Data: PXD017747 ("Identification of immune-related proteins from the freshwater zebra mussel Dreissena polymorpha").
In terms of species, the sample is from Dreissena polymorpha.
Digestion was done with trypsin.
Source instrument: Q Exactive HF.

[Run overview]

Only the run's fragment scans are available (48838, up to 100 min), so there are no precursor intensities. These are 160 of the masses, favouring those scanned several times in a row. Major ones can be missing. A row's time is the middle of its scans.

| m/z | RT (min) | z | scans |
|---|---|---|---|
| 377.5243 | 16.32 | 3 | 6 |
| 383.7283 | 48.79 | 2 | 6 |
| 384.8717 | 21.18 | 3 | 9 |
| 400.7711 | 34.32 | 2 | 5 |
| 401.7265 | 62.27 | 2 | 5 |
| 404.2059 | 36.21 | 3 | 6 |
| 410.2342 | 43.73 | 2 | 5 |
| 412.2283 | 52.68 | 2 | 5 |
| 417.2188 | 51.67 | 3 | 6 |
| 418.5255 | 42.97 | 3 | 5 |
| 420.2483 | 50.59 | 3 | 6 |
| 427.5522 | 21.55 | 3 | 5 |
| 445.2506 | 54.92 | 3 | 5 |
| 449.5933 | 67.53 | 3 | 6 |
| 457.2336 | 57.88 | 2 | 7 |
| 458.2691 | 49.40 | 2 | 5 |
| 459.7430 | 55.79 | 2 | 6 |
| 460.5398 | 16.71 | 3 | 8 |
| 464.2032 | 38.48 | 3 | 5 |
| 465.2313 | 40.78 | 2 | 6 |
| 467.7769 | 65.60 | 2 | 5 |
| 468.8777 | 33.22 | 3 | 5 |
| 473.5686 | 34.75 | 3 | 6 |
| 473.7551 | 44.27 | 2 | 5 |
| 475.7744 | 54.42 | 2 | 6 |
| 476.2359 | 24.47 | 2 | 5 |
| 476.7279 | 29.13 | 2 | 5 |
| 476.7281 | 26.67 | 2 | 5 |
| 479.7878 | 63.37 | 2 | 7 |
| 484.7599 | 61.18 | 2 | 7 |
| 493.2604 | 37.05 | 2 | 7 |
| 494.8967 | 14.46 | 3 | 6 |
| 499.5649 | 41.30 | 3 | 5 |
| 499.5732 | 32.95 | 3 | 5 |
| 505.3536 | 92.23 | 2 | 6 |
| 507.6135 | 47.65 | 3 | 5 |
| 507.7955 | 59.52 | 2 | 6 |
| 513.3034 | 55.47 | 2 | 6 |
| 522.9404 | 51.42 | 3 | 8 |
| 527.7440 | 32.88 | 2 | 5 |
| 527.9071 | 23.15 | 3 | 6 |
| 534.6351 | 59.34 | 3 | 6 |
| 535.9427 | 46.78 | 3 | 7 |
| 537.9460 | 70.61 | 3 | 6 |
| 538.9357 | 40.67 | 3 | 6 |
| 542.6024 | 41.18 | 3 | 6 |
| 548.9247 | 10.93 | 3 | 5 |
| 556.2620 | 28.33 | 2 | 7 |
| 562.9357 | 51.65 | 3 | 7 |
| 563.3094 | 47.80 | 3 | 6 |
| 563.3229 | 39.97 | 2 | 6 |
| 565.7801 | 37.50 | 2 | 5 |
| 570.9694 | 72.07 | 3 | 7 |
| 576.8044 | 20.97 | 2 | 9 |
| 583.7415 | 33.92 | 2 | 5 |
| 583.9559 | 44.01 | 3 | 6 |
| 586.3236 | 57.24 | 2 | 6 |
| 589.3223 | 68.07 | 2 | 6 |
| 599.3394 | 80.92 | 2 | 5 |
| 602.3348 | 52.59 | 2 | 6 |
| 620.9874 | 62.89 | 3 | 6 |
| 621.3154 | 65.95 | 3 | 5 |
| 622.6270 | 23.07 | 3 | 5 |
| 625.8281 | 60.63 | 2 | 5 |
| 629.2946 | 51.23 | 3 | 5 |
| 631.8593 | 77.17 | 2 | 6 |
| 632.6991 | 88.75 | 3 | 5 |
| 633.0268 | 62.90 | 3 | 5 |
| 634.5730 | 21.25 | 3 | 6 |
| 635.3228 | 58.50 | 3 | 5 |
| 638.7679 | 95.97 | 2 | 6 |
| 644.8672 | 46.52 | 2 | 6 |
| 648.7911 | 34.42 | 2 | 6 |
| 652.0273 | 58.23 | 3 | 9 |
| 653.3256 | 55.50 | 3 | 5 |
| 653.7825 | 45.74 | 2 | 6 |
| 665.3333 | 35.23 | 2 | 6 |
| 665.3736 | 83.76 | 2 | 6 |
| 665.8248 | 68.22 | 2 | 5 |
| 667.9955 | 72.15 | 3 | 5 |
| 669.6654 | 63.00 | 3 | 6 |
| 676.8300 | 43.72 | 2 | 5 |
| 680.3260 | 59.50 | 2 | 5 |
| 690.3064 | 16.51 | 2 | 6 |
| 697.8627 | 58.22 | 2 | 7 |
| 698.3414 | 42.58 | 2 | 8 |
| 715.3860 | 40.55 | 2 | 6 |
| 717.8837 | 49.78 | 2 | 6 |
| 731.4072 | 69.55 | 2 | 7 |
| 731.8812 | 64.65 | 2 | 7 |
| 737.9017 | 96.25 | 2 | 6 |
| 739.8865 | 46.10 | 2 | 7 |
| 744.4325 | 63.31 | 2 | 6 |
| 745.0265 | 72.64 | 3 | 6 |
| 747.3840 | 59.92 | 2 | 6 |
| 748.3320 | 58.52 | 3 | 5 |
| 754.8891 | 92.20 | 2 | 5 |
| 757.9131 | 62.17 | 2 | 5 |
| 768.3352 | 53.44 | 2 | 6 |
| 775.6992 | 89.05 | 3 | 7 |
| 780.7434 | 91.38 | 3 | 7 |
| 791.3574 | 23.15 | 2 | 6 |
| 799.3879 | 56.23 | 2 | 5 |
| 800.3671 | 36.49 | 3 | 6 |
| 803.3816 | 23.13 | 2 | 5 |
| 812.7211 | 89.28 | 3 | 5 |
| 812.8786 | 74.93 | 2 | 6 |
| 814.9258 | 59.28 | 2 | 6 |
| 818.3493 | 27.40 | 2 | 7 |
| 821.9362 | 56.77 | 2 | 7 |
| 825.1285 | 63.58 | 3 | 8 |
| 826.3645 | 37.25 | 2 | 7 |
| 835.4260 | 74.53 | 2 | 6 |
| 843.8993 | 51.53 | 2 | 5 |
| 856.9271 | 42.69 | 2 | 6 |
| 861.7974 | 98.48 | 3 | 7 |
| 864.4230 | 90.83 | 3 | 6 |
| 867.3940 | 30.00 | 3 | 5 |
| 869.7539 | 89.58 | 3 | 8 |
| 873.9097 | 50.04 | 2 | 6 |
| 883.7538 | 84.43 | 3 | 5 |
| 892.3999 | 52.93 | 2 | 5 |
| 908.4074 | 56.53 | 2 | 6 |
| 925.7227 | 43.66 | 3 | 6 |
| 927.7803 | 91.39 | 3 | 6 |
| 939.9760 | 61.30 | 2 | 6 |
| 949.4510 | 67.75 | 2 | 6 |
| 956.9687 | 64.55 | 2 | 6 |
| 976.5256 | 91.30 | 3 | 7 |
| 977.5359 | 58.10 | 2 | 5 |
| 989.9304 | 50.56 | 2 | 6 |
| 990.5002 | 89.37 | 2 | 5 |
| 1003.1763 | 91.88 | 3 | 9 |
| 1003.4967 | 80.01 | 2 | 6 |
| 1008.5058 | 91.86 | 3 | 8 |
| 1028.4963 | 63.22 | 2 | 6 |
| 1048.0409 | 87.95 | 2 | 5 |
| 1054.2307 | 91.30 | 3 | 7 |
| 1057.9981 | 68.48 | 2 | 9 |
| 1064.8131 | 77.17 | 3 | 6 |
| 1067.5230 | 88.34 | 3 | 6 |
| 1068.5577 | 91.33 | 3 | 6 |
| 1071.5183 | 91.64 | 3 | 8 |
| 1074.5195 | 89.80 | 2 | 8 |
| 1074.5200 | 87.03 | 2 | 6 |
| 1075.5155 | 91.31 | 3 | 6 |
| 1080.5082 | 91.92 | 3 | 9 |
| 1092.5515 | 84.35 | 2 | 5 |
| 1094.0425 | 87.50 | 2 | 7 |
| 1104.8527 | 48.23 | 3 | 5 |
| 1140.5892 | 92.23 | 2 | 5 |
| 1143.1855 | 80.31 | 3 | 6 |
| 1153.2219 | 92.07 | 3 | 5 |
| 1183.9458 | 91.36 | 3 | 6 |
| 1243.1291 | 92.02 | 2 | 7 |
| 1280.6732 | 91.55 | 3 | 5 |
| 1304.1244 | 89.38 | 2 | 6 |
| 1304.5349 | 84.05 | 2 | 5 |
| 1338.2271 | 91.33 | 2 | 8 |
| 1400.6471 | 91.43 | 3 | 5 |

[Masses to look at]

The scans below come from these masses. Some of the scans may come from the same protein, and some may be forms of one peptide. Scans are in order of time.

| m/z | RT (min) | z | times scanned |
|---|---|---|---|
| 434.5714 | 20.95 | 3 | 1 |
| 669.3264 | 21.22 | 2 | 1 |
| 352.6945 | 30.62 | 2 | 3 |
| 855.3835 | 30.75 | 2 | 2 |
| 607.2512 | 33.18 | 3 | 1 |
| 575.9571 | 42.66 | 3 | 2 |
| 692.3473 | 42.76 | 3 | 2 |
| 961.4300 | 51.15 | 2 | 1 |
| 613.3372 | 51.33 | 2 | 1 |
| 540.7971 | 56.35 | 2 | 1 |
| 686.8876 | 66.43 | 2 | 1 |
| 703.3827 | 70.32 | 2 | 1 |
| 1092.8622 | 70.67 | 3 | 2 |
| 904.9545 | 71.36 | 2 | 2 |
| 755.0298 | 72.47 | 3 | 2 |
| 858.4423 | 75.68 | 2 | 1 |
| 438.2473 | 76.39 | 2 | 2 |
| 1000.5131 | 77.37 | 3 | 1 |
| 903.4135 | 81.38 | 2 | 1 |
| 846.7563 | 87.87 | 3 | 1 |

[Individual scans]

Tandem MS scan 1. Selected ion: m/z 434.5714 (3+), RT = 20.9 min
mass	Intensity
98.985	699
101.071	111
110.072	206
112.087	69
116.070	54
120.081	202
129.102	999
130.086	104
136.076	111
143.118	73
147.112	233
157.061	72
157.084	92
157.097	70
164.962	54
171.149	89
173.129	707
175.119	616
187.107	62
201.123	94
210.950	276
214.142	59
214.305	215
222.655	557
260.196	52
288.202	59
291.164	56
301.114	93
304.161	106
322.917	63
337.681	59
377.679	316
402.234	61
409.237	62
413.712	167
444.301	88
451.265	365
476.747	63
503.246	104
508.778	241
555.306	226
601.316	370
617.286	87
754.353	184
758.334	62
Assigned peaks:
m/z 175.119: y_1 +R
m/z 444.301: y_3 +IR
m/z 222.655: y_3++
m/z 337.681: y_5++ +DD
m/z 451.265: y_7++ +VK
m/z 508.778: y_8++ +D
m/z 601.316: y_10++ +GQ
m/z 157.097: b_2 +VG
m/z 214.142: y_3-NH3++
m/z 476.747: b_9-H2O++
m/z 129.102: a_2
m/z 301.114: int GQD
m/z 101.071: immonium Q
m/z 112.087: immonium R-NH3
Peptide: VGQDVKDDIRR isolated at M+1 (99%)

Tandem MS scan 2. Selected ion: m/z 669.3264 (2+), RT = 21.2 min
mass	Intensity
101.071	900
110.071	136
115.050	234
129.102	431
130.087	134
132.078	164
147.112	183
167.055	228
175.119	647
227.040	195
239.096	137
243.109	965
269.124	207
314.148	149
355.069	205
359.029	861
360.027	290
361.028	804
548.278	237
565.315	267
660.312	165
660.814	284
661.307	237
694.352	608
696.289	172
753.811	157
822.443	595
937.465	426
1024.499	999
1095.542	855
Assigned peaks:
m/z 175.119: y_1 +R
m/z 565.315: y_4 +NYL
m/z 694.352: y_5 +E
m/z 822.443: y_6 +K
m/z 937.465: y_7 +D
m/z 1024.499: y_8 +S
m/z 1095.542: y_9 +A
m/z 548.278: y_9++
m/z 115.050: b_2 +GG
m/z 243.109: b_3 +Q
m/z 314.148: b_4 +A
m/z 660.312: prec-H2O++
m/z 660.814: prec-NH3++
m/z 101.071: immonium Q
Peptide: GGQASDKENYLR (99%)

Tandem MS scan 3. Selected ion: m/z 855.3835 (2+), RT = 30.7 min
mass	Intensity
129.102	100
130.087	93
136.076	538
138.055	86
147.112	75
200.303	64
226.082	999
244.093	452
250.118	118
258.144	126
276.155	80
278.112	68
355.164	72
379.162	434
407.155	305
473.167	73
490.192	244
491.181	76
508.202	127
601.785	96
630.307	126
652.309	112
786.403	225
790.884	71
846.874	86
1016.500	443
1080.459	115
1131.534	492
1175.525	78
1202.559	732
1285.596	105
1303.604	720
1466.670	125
Assigned peaks:
m/z 147.112: y_1 +K
m/z 276.155: y_2 +E
m/z 630.307: y_5 +PQE
m/z 786.403: y_6 +R
m/z 1016.500: y_8 +TE
m/z 1131.534: y_9 +D
m/z 1202.559: y_10 +A
m/z 601.785: y_10++
m/z 1303.604: y_11 +T
m/z 652.309: y_11++
m/z 1466.670: y_12 +Y
m/z 244.093: b_2 +[Acetyl]-SN
m/z 407.155: b_3 +Y
m/z 508.202: b_4 +T
m/z 1080.459: b_9
m/z 129.102: y_1-H2O
m/z 130.087: y_1-NH3
m/z 258.144: y_2-H2O
m/z 1285.596: y_11-H2O
m/z 226.082: b_2-H2O
m/z 490.192: b_4-H2O
m/z 491.181: b_4-NH3
m/z 379.162: a_3
m/z 846.874: prec-NH3++
m/z 250.118: int NY-CO
m/z 278.112: int NY
m/z 136.076: immonium Y
Peptide: [Acetyl]-SNYTADTERPQEEK (99%)

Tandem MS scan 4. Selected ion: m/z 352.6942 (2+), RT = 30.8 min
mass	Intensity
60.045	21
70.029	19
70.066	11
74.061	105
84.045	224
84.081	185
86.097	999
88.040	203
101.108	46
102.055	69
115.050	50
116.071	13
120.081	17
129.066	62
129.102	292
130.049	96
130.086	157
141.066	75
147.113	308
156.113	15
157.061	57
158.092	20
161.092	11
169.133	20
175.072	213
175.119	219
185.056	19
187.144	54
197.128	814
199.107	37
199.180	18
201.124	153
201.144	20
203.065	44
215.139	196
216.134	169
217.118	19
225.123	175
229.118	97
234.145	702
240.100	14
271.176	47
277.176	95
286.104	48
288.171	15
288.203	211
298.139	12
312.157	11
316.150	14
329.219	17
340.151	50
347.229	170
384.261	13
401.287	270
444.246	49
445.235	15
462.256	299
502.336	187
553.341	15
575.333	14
Assigned peaks: nothing assigned
Peptide: no reliable match

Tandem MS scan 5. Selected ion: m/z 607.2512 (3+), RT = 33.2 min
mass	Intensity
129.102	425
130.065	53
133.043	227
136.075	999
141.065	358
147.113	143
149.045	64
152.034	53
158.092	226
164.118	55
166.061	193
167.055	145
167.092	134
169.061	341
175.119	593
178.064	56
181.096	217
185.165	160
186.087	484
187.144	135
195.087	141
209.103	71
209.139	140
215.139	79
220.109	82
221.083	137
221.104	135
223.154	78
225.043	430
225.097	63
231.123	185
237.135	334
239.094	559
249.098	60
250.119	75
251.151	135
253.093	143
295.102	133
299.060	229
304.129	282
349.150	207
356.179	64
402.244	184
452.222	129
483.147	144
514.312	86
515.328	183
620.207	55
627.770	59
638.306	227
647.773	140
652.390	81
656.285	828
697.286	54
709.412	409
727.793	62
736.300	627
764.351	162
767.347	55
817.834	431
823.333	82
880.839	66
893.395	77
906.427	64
Assigned peaks:
m/z 175.119: y_1 +R
m/z 452.222: y_3 +YN
m/z 638.306: y_4 +W
m/z 767.347: y_5 +E
m/z 627.770: y_9++
m/z 656.285: y_10++ +G
m/z 736.300: y_11++ +C[Carbamidomethyl]
m/z 817.834: y_12++ +Y
m/z 186.087: b_2 +AN
m/z 349.150: b_3 +Y
m/z 906.427: y_6-NH3
m/z 647.773: y_10-NH3++
m/z 727.793: y_11-NH3++
m/z 169.061: b_2-NH3
m/z 158.092: a_2
m/z 133.043: immonium C(cam)
m/z 136.075: immonium Y
Peptide: ANYC[Carbamidomethyl]GGC[Carbamidomethyl]NREWYNR (99%)

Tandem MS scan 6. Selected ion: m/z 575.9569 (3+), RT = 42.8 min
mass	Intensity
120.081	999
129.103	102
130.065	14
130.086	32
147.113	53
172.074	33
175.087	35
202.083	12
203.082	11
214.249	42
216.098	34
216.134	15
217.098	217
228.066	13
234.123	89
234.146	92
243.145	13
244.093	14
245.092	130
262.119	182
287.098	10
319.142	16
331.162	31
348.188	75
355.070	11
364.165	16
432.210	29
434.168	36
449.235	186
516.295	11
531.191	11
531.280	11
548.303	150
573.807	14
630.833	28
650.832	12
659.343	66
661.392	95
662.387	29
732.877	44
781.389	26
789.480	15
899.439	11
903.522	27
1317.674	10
Assigned peaks:
m/z 147.113: y_1 +K
m/z 234.146: y_2 +S
m/z 348.188: y_3 +N
m/z 449.235: y_4 +T
m/z 548.303: y_5 +V
m/z 661.392: y_6 +I
m/z 789.480: y_7 +K
m/z 903.522: y_8 +N
m/z 516.295: y_9++ +Q
m/z 573.807: y_10++ +D
m/z 630.833: y_11++ +N
m/z 1317.674: y_12 +G
m/z 659.343: y_12++
m/z 732.877: y_13++ +F
m/z 262.119: b_2 +FN
m/z 129.103: y_1-H2O
m/z 130.086: y_1-NH3
m/z 216.134: y_2-H2O
m/z 331.162: y_3-NH3
m/z 432.210: y_4-NH3
m/z 531.280: y_5-NH3
m/z 650.832: y_12-NH3++
m/z 245.092: b_2-NH3
m/z 234.123: a_2
m/z 202.083: int NS
m/z 216.098: int TN
m/z 243.145: int NK
m/z 244.093: int DQ
m/z 287.098: int GND
m/z 319.142: int NFG
m/z 434.168: int FGND
m/z 120.081: immonium F
Peptide: FNFGNDQNKIVTNSK (75%)

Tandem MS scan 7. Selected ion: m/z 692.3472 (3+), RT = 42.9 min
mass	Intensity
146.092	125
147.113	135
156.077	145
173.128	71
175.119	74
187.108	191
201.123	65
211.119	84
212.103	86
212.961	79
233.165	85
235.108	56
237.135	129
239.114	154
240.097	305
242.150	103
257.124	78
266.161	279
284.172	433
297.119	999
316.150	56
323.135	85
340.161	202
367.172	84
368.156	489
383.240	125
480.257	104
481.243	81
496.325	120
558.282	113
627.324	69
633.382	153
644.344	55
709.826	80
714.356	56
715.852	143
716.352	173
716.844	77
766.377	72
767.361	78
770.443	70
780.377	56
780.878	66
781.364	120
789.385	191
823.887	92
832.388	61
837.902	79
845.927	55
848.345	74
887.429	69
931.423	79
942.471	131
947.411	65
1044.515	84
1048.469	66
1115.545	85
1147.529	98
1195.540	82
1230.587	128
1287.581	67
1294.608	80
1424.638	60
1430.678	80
Assigned peaks:
m/z 147.113: y_1 +K
m/z 284.172: y_2 +H
m/z 383.240: y_3 +V
m/z 496.325: y_4 +L
m/z 633.382: y_5 +H
m/z 770.443: y_6 +H
m/z 1044.515: y_8 +C[Carbamidomethyl]N
m/z 1115.545: y_9 +A
m/z 558.282: y_9++
m/z 1230.587: y_10 +D
m/z 715.852: y_12++ +SL
m/z 789.385: y_13++ +F
m/z 845.927: y_14++ +L
m/z 257.124: b_2 +QQ
m/z 266.161: y_2-H2O
m/z 780.377: y_13-H2O++
m/z 780.878: y_13-NH3++
m/z 239.114: b_2-H2O
m/z 240.097: b_2-NH3
m/z 297.119: b_3-NH3
m/z 367.172: b_4-H2O
m/z 368.156: b_4-NH3
m/z 480.257: b_5-H2O
m/z 481.243: b_5-NH3
m/z 627.324: b_6-H2O
m/z 714.356: b_7-H2O
m/z 942.471: b_9-H2O
m/z 1287.581: b_12-H2O
m/z 1424.638: b_13-H2O
m/z 887.429: b_16-H2O++
m/z 173.128: int SL-CO
m/z 201.123: int SL
m/z 235.108: int FS
m/z 237.135: int VH
m/z 242.150: int GAL
m/z 316.150: int SLD
m/z 716.352: y_12++ iso1
Peptide: QQGALFSLDAC[Carbamidomethyl]NHHLVHK (99%)

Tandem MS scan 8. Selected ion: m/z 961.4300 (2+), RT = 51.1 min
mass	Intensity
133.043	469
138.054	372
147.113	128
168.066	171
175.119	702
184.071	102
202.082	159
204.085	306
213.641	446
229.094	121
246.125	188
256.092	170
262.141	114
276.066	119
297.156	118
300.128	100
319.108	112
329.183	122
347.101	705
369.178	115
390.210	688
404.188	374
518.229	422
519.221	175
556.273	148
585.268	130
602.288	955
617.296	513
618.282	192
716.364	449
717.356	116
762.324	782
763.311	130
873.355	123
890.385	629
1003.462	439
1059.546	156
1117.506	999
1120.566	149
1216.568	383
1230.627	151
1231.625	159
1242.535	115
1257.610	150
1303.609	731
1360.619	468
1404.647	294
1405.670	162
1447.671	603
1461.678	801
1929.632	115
Assigned peaks:
m/z 175.119: y_1 +R
m/z 404.188: y_3 +ND
m/z 518.229: y_4 +N
m/z 617.296: y_5 +V
m/z 716.364: y_6 +V
m/z 1059.546: y_9 +TEL
m/z 1303.609: y_11 +N[Deamidated]E
m/z 1360.619: y_12 +G
m/z 1447.671: y_13 +S
m/z 202.082: b_3 +GGS
m/z 1404.647: b_14
m/z 184.071: b_3-H2O
m/z 297.156: b_4-H2O
m/z 133.043: immonium C(cam)
Peptide: GGSLC[Carbamidomethyl]SGN[Deamidated]ETELVVNNDR (95%)
Probable second peptide in the scan: ADC[Carbamidomethyl]LGTSVNLQC[Carbamidomethyl]PDSQR (2+), giving b_3 347.101, y_3 390.210, y_5 602.288, y_8 1003.462, y_9 1117.506, y_10 1216.568, y_13 1461.678

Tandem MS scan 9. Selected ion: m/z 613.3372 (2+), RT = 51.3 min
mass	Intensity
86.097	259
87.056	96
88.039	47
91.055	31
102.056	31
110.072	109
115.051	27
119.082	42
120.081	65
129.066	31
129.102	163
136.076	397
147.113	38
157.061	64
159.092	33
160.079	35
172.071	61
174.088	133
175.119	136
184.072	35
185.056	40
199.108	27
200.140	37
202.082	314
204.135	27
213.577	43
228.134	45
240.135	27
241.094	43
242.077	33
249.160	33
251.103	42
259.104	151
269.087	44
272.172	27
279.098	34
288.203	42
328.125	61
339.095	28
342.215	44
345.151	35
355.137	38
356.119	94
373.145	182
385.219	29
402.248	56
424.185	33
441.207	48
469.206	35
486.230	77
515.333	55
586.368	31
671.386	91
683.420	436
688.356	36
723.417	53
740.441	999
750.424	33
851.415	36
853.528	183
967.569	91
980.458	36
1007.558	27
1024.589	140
Assigned peaks:
m/z 175.119: y_1 +R
m/z 288.203: y_2 +L
m/z 402.248: y_3 +N
m/z 515.333: y_4 +L
m/z 586.368: y_5 +A
m/z 683.420: y_6 +P
m/z 342.215: y_6++
m/z 740.441: y_7 +G
m/z 853.528: y_8 +I
m/z 967.569: y_9 +N
m/z 1024.589: y_10 +G
m/z 202.082: b_2 +NS
m/z 259.104: b_3 +G
m/z 373.145: b_4 +N
m/z 486.230: b_5 +I
m/z 385.219: y_3-NH3
m/z 723.417: y_7-NH3
m/z 1007.558: y_10-NH3
m/z 184.072: b_2-H2O
m/z 185.056: b_2-NH3
m/z 241.094: b_3-H2O
m/z 242.077: b_3-NH3
m/z 355.137: b_4-H2O
m/z 356.119: b_4-NH3
m/z 469.206: b_5-NH3
m/z 87.056: a_1
m/z 174.088: a_2
m/z 345.151: a_4
m/z 172.071: int GN
m/z 200.140: int NI-CO
m/z 228.134: int NI
m/z 86.097: immonium L/I
Peptide: NSGNIGPALNLR (99%)

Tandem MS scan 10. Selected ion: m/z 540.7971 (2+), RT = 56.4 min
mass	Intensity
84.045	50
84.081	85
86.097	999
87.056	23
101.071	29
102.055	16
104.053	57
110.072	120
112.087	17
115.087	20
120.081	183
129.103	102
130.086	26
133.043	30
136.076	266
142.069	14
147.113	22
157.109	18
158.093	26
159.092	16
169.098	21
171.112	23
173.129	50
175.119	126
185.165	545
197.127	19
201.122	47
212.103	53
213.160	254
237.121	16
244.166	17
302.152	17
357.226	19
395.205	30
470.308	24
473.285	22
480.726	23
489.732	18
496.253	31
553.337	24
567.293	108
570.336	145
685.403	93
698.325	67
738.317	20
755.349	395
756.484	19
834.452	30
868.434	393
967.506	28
Assigned peaks:
m/z 175.119: y_1 +R
m/z 395.205: y_3 +YG
m/z 496.253: y_4 +T
m/z 567.293: y_5 +A
m/z 698.325: y_6 +M
m/z 755.349: y_7 +G
m/z 868.434: y_8 +I
m/z 967.506: y_9 +V
m/z 213.160: b_2 +IV
m/z 157.109: y_1-H2O
m/z 158.093: y_1-NH3
m/z 738.317: y_7-NH3
m/z 185.165: a_2
m/z 171.112: int IG
m/z 302.152: int IGM
m/z 86.097: immonium L/I
m/z 104.053: immonium M
m/z 112.087: immonium R-NH3
m/z 136.076: immonium Y
Peptide: IVIGMATYGR (99%)
Probable second peptide in the scan: RSILTNVTYPNLAR (3+), giving b_3 357.226, b_4 470.308, y_4 473.285, y_5 570.336, b_6 685.403, y_7 834.452

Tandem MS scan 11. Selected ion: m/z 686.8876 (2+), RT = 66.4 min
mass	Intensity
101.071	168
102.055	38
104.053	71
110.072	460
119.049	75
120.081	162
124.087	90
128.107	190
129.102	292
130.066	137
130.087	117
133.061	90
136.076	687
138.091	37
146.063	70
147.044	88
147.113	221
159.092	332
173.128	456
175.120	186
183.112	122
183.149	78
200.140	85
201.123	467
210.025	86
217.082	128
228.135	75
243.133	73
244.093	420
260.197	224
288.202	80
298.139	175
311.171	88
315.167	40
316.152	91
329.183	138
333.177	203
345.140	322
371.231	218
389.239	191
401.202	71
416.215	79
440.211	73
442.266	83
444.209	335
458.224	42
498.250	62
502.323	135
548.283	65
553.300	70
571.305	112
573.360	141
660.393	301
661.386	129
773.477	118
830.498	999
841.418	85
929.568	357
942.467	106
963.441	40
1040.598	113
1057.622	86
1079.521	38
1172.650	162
Assigned peaks:
m/z 147.113: y_1 +K
m/z 260.197: y_2 +L
m/z 389.239: y_3 +E
m/z 502.323: y_4 +I
m/z 573.360: y_5 +A
m/z 660.393: y_6 +S
m/z 773.477: y_7 +L
m/z 830.498: y_8 +G
m/z 929.568: y_9 +V
m/z 1057.622: y_10 +Q
m/z 1172.650: y_11 +D
m/z 201.123: b_2 +VT
m/z 316.152: b_3 +D
m/z 444.209: b_4 +Q
m/z 129.102: y_1-H2O
m/z 130.087: y_1-NH3
m/z 371.231: y_3-H2O
m/z 1040.598: y_10-NH3
m/z 183.112: b_2-H2O
m/z 298.139: b_3-H2O
m/z 173.128: a_2
m/z 416.215: a_4
m/z 200.140: int QV-CO
m/z 217.082: int TD
m/z 228.135: int QV
m/z 243.133: int IE
m/z 244.093: int DQ
m/z 329.183: int GLSA
m/z 345.140: int TDQ
m/z 401.202: int SAIE
m/z 101.071: immonium Q
m/z 102.055: immonium E
Peptide: VTDQVGLSAIELK (99%)

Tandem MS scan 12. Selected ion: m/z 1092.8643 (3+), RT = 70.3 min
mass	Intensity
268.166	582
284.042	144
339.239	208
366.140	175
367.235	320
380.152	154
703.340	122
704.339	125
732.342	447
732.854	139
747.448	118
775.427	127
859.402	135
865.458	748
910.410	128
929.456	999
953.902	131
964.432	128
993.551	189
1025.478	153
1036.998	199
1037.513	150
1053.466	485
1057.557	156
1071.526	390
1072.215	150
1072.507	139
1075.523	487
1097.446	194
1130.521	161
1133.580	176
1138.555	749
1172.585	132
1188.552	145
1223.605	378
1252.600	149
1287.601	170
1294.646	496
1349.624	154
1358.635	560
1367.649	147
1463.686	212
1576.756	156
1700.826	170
Assigned peaks:
m/z 929.456: y_7
m/z 1057.557: y_8 +K
m/z 1172.585: y_9 +D
m/z 1287.601: y_10 +D
m/z 1358.635: y_11 +A
m/z 1700.826: y_15
m/z 1072.507: y_19++
m/z 268.166: b_3 +GPL
m/z 367.235: b_4 +V
m/z 1133.580: b_12
m/z 1463.686: b_15 +SQD
m/z 732.342: b_15++
m/z 1576.756: b_16 +I
m/z 865.458: y_7-CH4SO
m/z 993.551: y_8-CH4SO
m/z 1223.605: y_10-CH4SO
m/z 1294.646: y_11-CH4SO
m/z 859.402: b_18-NH3++
m/z 339.239: a_4
Peptide: GPLVLTGHGEGDSQDISAALADDKPM[Oxidation]YALYR (90%)

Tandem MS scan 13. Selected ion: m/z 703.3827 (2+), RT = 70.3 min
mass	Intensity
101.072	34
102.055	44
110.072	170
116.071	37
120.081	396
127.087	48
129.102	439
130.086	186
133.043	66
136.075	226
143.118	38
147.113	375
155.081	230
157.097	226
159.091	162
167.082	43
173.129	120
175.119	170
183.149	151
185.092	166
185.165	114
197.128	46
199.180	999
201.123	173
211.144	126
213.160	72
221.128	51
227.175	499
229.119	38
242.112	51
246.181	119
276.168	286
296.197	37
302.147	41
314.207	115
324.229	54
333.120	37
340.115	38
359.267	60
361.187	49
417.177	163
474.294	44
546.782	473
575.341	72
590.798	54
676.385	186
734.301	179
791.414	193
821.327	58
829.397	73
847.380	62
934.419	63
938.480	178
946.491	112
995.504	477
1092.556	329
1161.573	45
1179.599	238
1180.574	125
Assigned peaks:
m/z 147.113: y_1 +K
m/z 246.181: y_2 +V
m/z 359.267: y_3 +I
m/z 474.294: y_4 +D
m/z 575.341: y_5 +T
m/z 676.385: y_6 +T
m/z 791.414: y_7 +D
m/z 938.480: y_8 +F
m/z 995.504: y_9 +G
m/z 1092.556: y_10 +P
m/z 546.782: y_10++
m/z 1179.599: y_11 +S
m/z 227.175: b_2 +LI
m/z 314.207: b_3 +S
m/z 129.102: y_1-H2O
m/z 130.086: y_1-NH3
m/z 1161.573: y_11-H2O
m/z 296.197: b_3-H2O
m/z 199.180: a_2
m/z 127.087: int PG-CO
m/z 155.081: int PG
m/z 157.097: int SP-CO
m/z 167.082: int SP-H2O
m/z 173.129: int IS-CO
m/z 185.092: int SP
m/z 185.165: int IV-CO
m/z 201.123: int IS
m/z 213.160: int IV
m/z 229.119: int DI
m/z 242.112: int SPG
m/z 302.147: int PGF
m/z 417.177: int PGFD
m/z 120.081: immonium F
Peptide: LISPGFDTTDIVK (99%)

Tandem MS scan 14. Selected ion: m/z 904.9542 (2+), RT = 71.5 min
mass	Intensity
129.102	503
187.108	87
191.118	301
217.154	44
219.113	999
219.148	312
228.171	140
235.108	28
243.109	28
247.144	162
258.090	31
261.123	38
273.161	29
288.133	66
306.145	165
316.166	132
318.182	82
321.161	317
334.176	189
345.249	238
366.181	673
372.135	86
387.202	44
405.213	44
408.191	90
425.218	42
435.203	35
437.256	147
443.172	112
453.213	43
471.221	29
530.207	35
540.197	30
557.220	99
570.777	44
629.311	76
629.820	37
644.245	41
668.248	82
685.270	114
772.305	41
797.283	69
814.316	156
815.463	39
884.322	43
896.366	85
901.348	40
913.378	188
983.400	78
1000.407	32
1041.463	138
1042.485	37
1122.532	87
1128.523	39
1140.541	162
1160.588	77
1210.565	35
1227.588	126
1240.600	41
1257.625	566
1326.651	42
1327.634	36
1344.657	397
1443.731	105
Assigned peaks:
m/z 217.154: y_2 +VV
m/z 345.249: y_3 +K
m/z 815.463: y_7
m/z 1257.625: y_11
m/z 629.311: y_11++
m/z 1344.657: y_12 +S
m/z 1443.731: y_13 +V
m/z 219.113: b_2 +FA
m/z 366.181: b_3 +F
m/z 1240.600: y_11-NH3
m/z 1326.651: y_12-H2O
m/z 1327.634: y_12-NH3
m/z 191.118: a_2
m/z 187.108: int VS
m/z 219.148: int FV-CO
m/z 228.171: int VK
m/z 243.109: int NQ
m/z 247.144: int FV
m/z 258.090: int PC[Carbamidomethyl]
m/z 316.166: int FVS-H2O
m/z 318.182: int AFV
m/z 334.176: int FVS
m/z 372.135: int PC[Carbamidomethyl]N
m/z 405.213: int AFVS
m/z 443.172: int PC[Carbamidomethyl]NA
m/z 471.221: int NQEV
m/z 685.270: int PC[Carbamidomethyl]NANQ
Peptide: FAFVSPC[Carbamidomethyl]NANQEVKVV (99%)

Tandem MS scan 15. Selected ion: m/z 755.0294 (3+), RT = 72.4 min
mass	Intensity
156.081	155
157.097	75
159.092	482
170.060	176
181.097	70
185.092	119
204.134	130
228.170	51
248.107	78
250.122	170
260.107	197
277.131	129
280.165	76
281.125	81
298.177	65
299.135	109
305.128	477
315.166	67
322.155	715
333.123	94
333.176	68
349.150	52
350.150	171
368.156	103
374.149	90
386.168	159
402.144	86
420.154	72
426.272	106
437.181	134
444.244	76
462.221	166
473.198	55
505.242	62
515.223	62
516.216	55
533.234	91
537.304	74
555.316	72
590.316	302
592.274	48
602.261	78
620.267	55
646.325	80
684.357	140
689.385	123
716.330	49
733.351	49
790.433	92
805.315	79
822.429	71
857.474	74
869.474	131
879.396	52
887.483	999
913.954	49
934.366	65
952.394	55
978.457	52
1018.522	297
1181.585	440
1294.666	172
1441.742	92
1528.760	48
Assigned peaks:
m/z 204.134: y_2 +GK
m/z 333.176: y_3 +E
m/z 462.221: y_4 +E
m/z 590.316: y_5 +K
m/z 689.385: y_6 +V
m/z 790.433: y_7 +T
m/z 887.483: y_8 +P
m/z 444.244: y_8++
m/z 1018.522: y_9 +M
m/z 1181.585: y_10 +Y
m/z 1294.666: y_11 +I
m/z 1441.742: y_12 +F
m/z 1528.760: y_13 +S
m/z 913.954: y_16++ +PSN
m/z 350.150: b_2 +WY
m/z 437.181: b_3 +S
m/z 315.166: y_3-H2O
m/z 869.474: y_8-H2O
m/z 516.216: b_4-H2O
m/z 805.315: b_7-NH3
m/z 952.394: b_8-NH3
m/z 322.155: a_2
m/z 157.097: int SP-CO
m/z 185.092: int SP
m/z 228.170: int VK
m/z 280.165: int PTV-H2O
m/z 281.125: int PSN-H2O
m/z 298.177: int PTV
m/z 299.135: int PSN
m/z 349.150: int NSF
m/z 386.168: int SPSN
m/z 426.272: int PTVK
m/z 533.234: int PSNSF
m/z 555.316: int PTVKE
m/z 684.357: int PTVKEE
m/z 159.092: immonium W
Peptide: WYSPSNSFIYMPTVKEEGK (75%)

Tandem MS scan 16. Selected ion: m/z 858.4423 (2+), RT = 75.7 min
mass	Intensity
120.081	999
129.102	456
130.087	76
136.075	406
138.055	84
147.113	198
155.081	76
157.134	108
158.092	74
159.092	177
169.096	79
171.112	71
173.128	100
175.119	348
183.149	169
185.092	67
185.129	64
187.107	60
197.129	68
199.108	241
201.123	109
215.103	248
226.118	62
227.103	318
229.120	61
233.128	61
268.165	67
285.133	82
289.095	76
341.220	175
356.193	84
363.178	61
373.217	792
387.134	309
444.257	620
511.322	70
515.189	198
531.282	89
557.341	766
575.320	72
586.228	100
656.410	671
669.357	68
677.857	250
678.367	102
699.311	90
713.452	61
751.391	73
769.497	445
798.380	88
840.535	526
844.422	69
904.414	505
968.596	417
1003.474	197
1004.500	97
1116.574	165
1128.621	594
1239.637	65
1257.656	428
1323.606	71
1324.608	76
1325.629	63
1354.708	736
Assigned peaks:
m/z 175.119: y_1 +R
m/z 373.217: y_3 +PT
m/z 444.257: y_4 +A
m/z 557.341: y_5 +L
m/z 656.410: y_6 +V
m/z 769.497: y_7 +L
m/z 840.535: y_8 +A
m/z 968.596: y_9 +Q
m/z 1128.621: y_10 +C[Carbamidomethyl]
m/z 1257.656: y_11 +E
m/z 1354.708: y_12 +P
m/z 677.857: y_12++
m/z 751.391: y_13++ +F
m/z 215.103: b_2 +VD
m/z 158.092: y_1-NH3
m/z 356.193: y_3-NH3
m/z 1239.637: y_11-H2O
m/z 669.357: y_12-NH3++
m/z 187.107: a_2
m/z 157.134: int AL-CO
m/z 169.096: int AP
m/z 171.112: int PT-CO
m/z 185.129: int AL
m/z 199.108: int PT
m/z 227.103: int PE
m/z 289.095: int C[Carbamidomethyl]Q
m/z 387.134: int PEC[Carbamidomethyl]
m/z 515.189: int PEC[Carbamidomethyl]Q
m/z 586.228: int PEC[Carbamidomethyl]QA
m/z 699.311: int PEC[Carbamidomethyl]QAL
m/z 120.081: immonium F
Peptide: VDFPEC[Carbamidomethyl]QALVLAPTR (99%)

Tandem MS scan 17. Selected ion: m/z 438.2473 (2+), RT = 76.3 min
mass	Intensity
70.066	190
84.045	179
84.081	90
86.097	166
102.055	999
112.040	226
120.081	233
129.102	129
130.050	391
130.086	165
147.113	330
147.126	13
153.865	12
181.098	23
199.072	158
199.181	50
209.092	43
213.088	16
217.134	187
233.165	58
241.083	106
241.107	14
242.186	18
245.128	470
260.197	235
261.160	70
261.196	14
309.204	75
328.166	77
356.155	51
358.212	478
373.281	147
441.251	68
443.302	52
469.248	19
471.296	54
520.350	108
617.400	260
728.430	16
Assigned peaks:
m/z 147.113: y_1 +K
m/z 260.197: y_2 +I
m/z 373.281: y_3 +L
m/z 520.350: y_4 +F
m/z 617.400: y_5 +P
m/z 309.204: y_5++
m/z 130.050: b_1 +[Acetyl]-S
m/z 129.102: y_1-H2O
m/z 130.086: y_1-NH3
m/z 242.186: y_2-H2O
m/z 728.430: y_6-H2O
m/z 241.083: b_2-H2O
m/z 102.055: a_1
m/z 217.134: int PF-CO
m/z 233.165: int FL-CO
m/z 245.128: int PF
m/z 261.160: int FL
m/z 358.212: int PFL
m/z 471.296: int PFLI
m/z 70.066: immonium P
m/z 84.045: immonium E-H2O
m/z 84.081: immonium K-NH3
m/z 86.097: immonium L/I
m/z 120.081: immonium F
Peptide: [Acetyl]-SEPFLIK (99%)

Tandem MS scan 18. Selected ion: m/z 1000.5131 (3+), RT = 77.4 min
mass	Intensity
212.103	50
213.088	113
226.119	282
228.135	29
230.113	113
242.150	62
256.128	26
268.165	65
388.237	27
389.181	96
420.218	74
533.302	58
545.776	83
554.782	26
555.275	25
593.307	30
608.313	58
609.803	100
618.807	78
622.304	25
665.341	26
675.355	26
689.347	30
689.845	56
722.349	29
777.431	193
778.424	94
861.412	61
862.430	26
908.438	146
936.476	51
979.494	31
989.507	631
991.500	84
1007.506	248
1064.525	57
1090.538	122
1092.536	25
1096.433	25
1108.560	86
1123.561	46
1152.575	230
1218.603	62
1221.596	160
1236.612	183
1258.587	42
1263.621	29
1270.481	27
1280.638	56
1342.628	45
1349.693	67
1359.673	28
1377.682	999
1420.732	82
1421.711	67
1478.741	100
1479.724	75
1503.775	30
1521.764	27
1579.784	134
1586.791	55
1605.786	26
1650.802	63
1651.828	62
Assigned peaks:
m/z 420.218: y_4
m/z 533.302: y_5 +L
m/z 777.431: y_7 +MI
m/z 989.507: y_9 +PD
m/z 1152.575: y_10 +Y
m/z 1280.638: y_11 +Q
m/z 1377.682: y_12 +P
m/z 689.347: y_12++
m/z 1478.741: y_13 +T
m/z 1579.784: y_14 +T
m/z 1650.802: y_15 +A
m/z 608.313: b_6
m/z 665.341: b_7 +G
m/z 722.349: b_8 +G
m/z 908.438: b_9 +W
m/z 1007.506: b_10 +V
m/z 1108.560: b_11 +T
m/z 554.782: b_11++
m/z 1236.612: b_12 +Q
m/z 618.807: b_12++
m/z 1349.693: b_13 +I
m/z 675.355: b_13++
m/z 1420.732: b_14 +A
m/z 1521.764: b_15 +T
m/z 1263.621: y_11-NH3
m/z 1359.673: y_12-H2O
m/z 268.165: b_3-H2O
m/z 1090.538: b_11-H2O
m/z 545.776: b_11-H2O++
m/z 1218.603: b_12-H2O
m/z 609.803: b_12-H2O++
m/z 1503.775: b_15-H2O
m/z 1605.786: b_16-NH3
m/z 212.103: int TQ-H2O
m/z 213.088: int PD
m/z 226.119: int PQ
m/z 230.113: int TQ
m/z 242.150: int LQ
m/z 389.181: int PQY
Peptide: ATLQGHGGWVTQIATTPQYPDMILSASR (90%)

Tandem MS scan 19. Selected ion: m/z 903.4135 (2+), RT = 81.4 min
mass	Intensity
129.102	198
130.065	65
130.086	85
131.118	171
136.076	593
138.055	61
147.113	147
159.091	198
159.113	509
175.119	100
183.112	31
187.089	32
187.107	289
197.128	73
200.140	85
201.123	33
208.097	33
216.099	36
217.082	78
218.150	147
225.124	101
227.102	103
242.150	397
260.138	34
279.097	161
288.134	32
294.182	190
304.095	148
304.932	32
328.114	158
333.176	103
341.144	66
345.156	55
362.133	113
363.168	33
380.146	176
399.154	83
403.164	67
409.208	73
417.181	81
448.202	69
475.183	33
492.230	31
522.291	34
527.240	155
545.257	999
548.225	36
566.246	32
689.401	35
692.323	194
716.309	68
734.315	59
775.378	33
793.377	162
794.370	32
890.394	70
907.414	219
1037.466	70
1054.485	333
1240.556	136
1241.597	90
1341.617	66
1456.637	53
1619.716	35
Assigned peaks:
m/z 147.113: y_1 +K
m/z 218.150: y_2 +A
m/z 333.176: y_3 +D
m/z 448.202: y_4 +D
m/z 545.257: y_5 +P
m/z 692.323: y_6 +F
m/z 793.377: y_7 +T
m/z 907.414: y_8 +N
m/z 1054.485: y_9 +F
m/z 1240.556: y_10 +W
m/z 1341.617: y_11 +T
m/z 1456.637: y_12 +D
m/z 1619.716: y_13 +Y
m/z 187.107: b_2 +SV
m/z 566.246: b_5 +YDT
m/z 129.102: y_1-H2O
m/z 130.086: y_1-NH3
m/z 200.140: y_2-H2O
m/z 201.123: y_2-NH3
m/z 527.240: y_5-H2O
m/z 890.394: y_8-NH3
m/z 1037.466: y_9-NH3
m/z 734.315: b_6-H2O
m/z 159.113: a_2
m/z 216.099: int NT
m/z 217.082: int DT
m/z 260.138: int TW-CO
m/z 279.097: int YD
m/z 288.134: int TW
m/z 328.114: int PDD
m/z 345.156: int FNT-H2O
m/z 362.133: int YDT-H2O
m/z 363.168: int FNT
m/z 380.146: int YDT
m/z 399.154: int PDDA
m/z 403.164: int DTW
m/z 475.183: int FPDD
m/z 136.076: immonium Y
m/z 159.091: immonium W
Peptide: SVYDTWFNTFPDDAK (90%)

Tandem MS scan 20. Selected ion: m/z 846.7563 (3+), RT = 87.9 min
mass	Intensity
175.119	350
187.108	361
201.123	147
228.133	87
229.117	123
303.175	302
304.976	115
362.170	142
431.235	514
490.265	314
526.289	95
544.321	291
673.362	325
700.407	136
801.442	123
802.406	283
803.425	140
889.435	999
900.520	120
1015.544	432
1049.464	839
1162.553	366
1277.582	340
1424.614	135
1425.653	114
Assigned peaks:
m/z 175.119: y_1 +R
m/z 303.175: y_2 +Q
m/z 431.235: y_3 +Q
m/z 544.321: y_4 +L
m/z 673.362: y_5 +E
m/z 802.406: y_6 +E
m/z 889.435: y_7 +S
m/z 1049.464: y_8 +C[Carbamidomethyl]
m/z 1162.553: y_9 +L
m/z 1277.582: y_10 +D
m/z 490.265: b_4
m/z 700.407: b_6 +PL
m/z 900.520: b_8 +SL
m/z 1015.544: b_9 +D
m/z 187.108: a_2
m/z 201.123: int LS
m/z 229.117: int LD
m/z 362.170: int DVF
m/z 526.289: int PLSLD
Peptide: DVKFPLSLDVFDLC[Carbamidomethyl]SEELQQR (99%)

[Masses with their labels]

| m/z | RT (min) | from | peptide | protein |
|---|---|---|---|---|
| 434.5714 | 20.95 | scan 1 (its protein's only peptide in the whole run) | VGQDVKDDIRR isolated at M+1 | Mitochondrial enolase superfamily member 1 (A0A9D4QZB0) (rests on one peptide) |
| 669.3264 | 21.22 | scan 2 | GGQASDKENYLR | Chitinase (A0A9D4DZV5) |
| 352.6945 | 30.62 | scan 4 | unknown | - |
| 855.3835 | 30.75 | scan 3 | [Acetyl]-SNYTADTERPQEEK | RNA helicase (A0A9D4G8B3) |
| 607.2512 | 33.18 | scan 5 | ANYC[Carbamidomethyl]GGC[Carbamidomethyl]NREWYNR | Uncharacterized protein (A0A9D4LK74) |
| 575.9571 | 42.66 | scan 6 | FNFGNDQNKIVTNSK (uncertain) | - |
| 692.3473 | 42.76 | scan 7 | QQGALFSLDAC[Carbamidomethyl]NHHLVHK | Uncharacterized protein (A0A9D4KVR5) |
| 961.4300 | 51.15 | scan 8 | GGSLC[Carbamidomethyl]SGN[Deamidated]ETELVVNNDR | Uncharacterized protein (A0A9D4KVR5) |
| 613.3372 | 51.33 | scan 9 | NSGNIGPALNLR | Uncharacterized protein (A0A9D4I3Q6) |
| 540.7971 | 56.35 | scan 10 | IVIGMATYGR | Chitinase (A0A9D4DZV5) |
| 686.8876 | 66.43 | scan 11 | VTDQVGLSAIELK | Uncharacterized protein (A0A9D4I3Q6) |
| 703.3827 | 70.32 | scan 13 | LISPGFDTTDIVK | Aminoacyl tRNA synthase complex-interacting multifunctional protein 2 (A0A9D4ERC1) |
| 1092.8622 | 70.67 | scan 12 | GPLVLTGHGEGDSQDISAALADDKPM[Oxidation]YALYR | Coactosin-like protein (A0A9D4J1C8) |
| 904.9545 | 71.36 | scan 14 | FAFVSPC[Carbamidomethyl]NANQEVKVV | Uncharacterized protein (A0A9D4KVR5) |
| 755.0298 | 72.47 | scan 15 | WYSPSNSFIYMPTVKEEGK (uncertain) | - |
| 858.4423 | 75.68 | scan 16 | VDFPEC[Carbamidomethyl]QALVLAPTR | RNA helicase (A0A9D4G8B3) |
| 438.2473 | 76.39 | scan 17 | [Acetyl]-SEPFLIK | Uncharacterized protein (A0A9D4KVR5) |
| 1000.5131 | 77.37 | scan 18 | ATLQGHGGWVTQIATTPQYPDMILSASR | Small ribosomal subunit protein RACK1 (A0A9D4LPD0) |
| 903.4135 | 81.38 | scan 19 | SVYDTWFNTFPDDAK | Uncharacterized protein (A0A9D4L7J0) |
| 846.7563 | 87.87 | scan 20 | DVKFPLSLDVFDLC[Carbamidomethyl]SEELQQR | Ubiquitin carboxyl-terminal hydrolase 14 (A0A9D4CWC0) |

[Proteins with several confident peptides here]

- Scans 2 and 10: 2 peptides of Chitinase (DPMN_170692, A0A9D4DZV5). These scans cover residues 156-167 and 263-272 of its 489 residues.
- Scans 3 and 16: 2 peptides of RNA helicase (DPMN_140832, A0A9D4G8B3). These scans cover residues 2-15 and 99-113 of its 409 residues.
- Scans 7, 8, 14 and 17: 4 peptides of Uncharacterized protein (DPMN_089093, A0A9D4KVR5). These scans cover residues 2-8, 68-103 and 135-150 of its 150 residues.
- Scans 9 and 11: 2 peptides of Uncharacterized protein (DPMN_181446, A0A9D4I3Q6). These scans cover residues 55-67 and 126-137 of its 184 residues.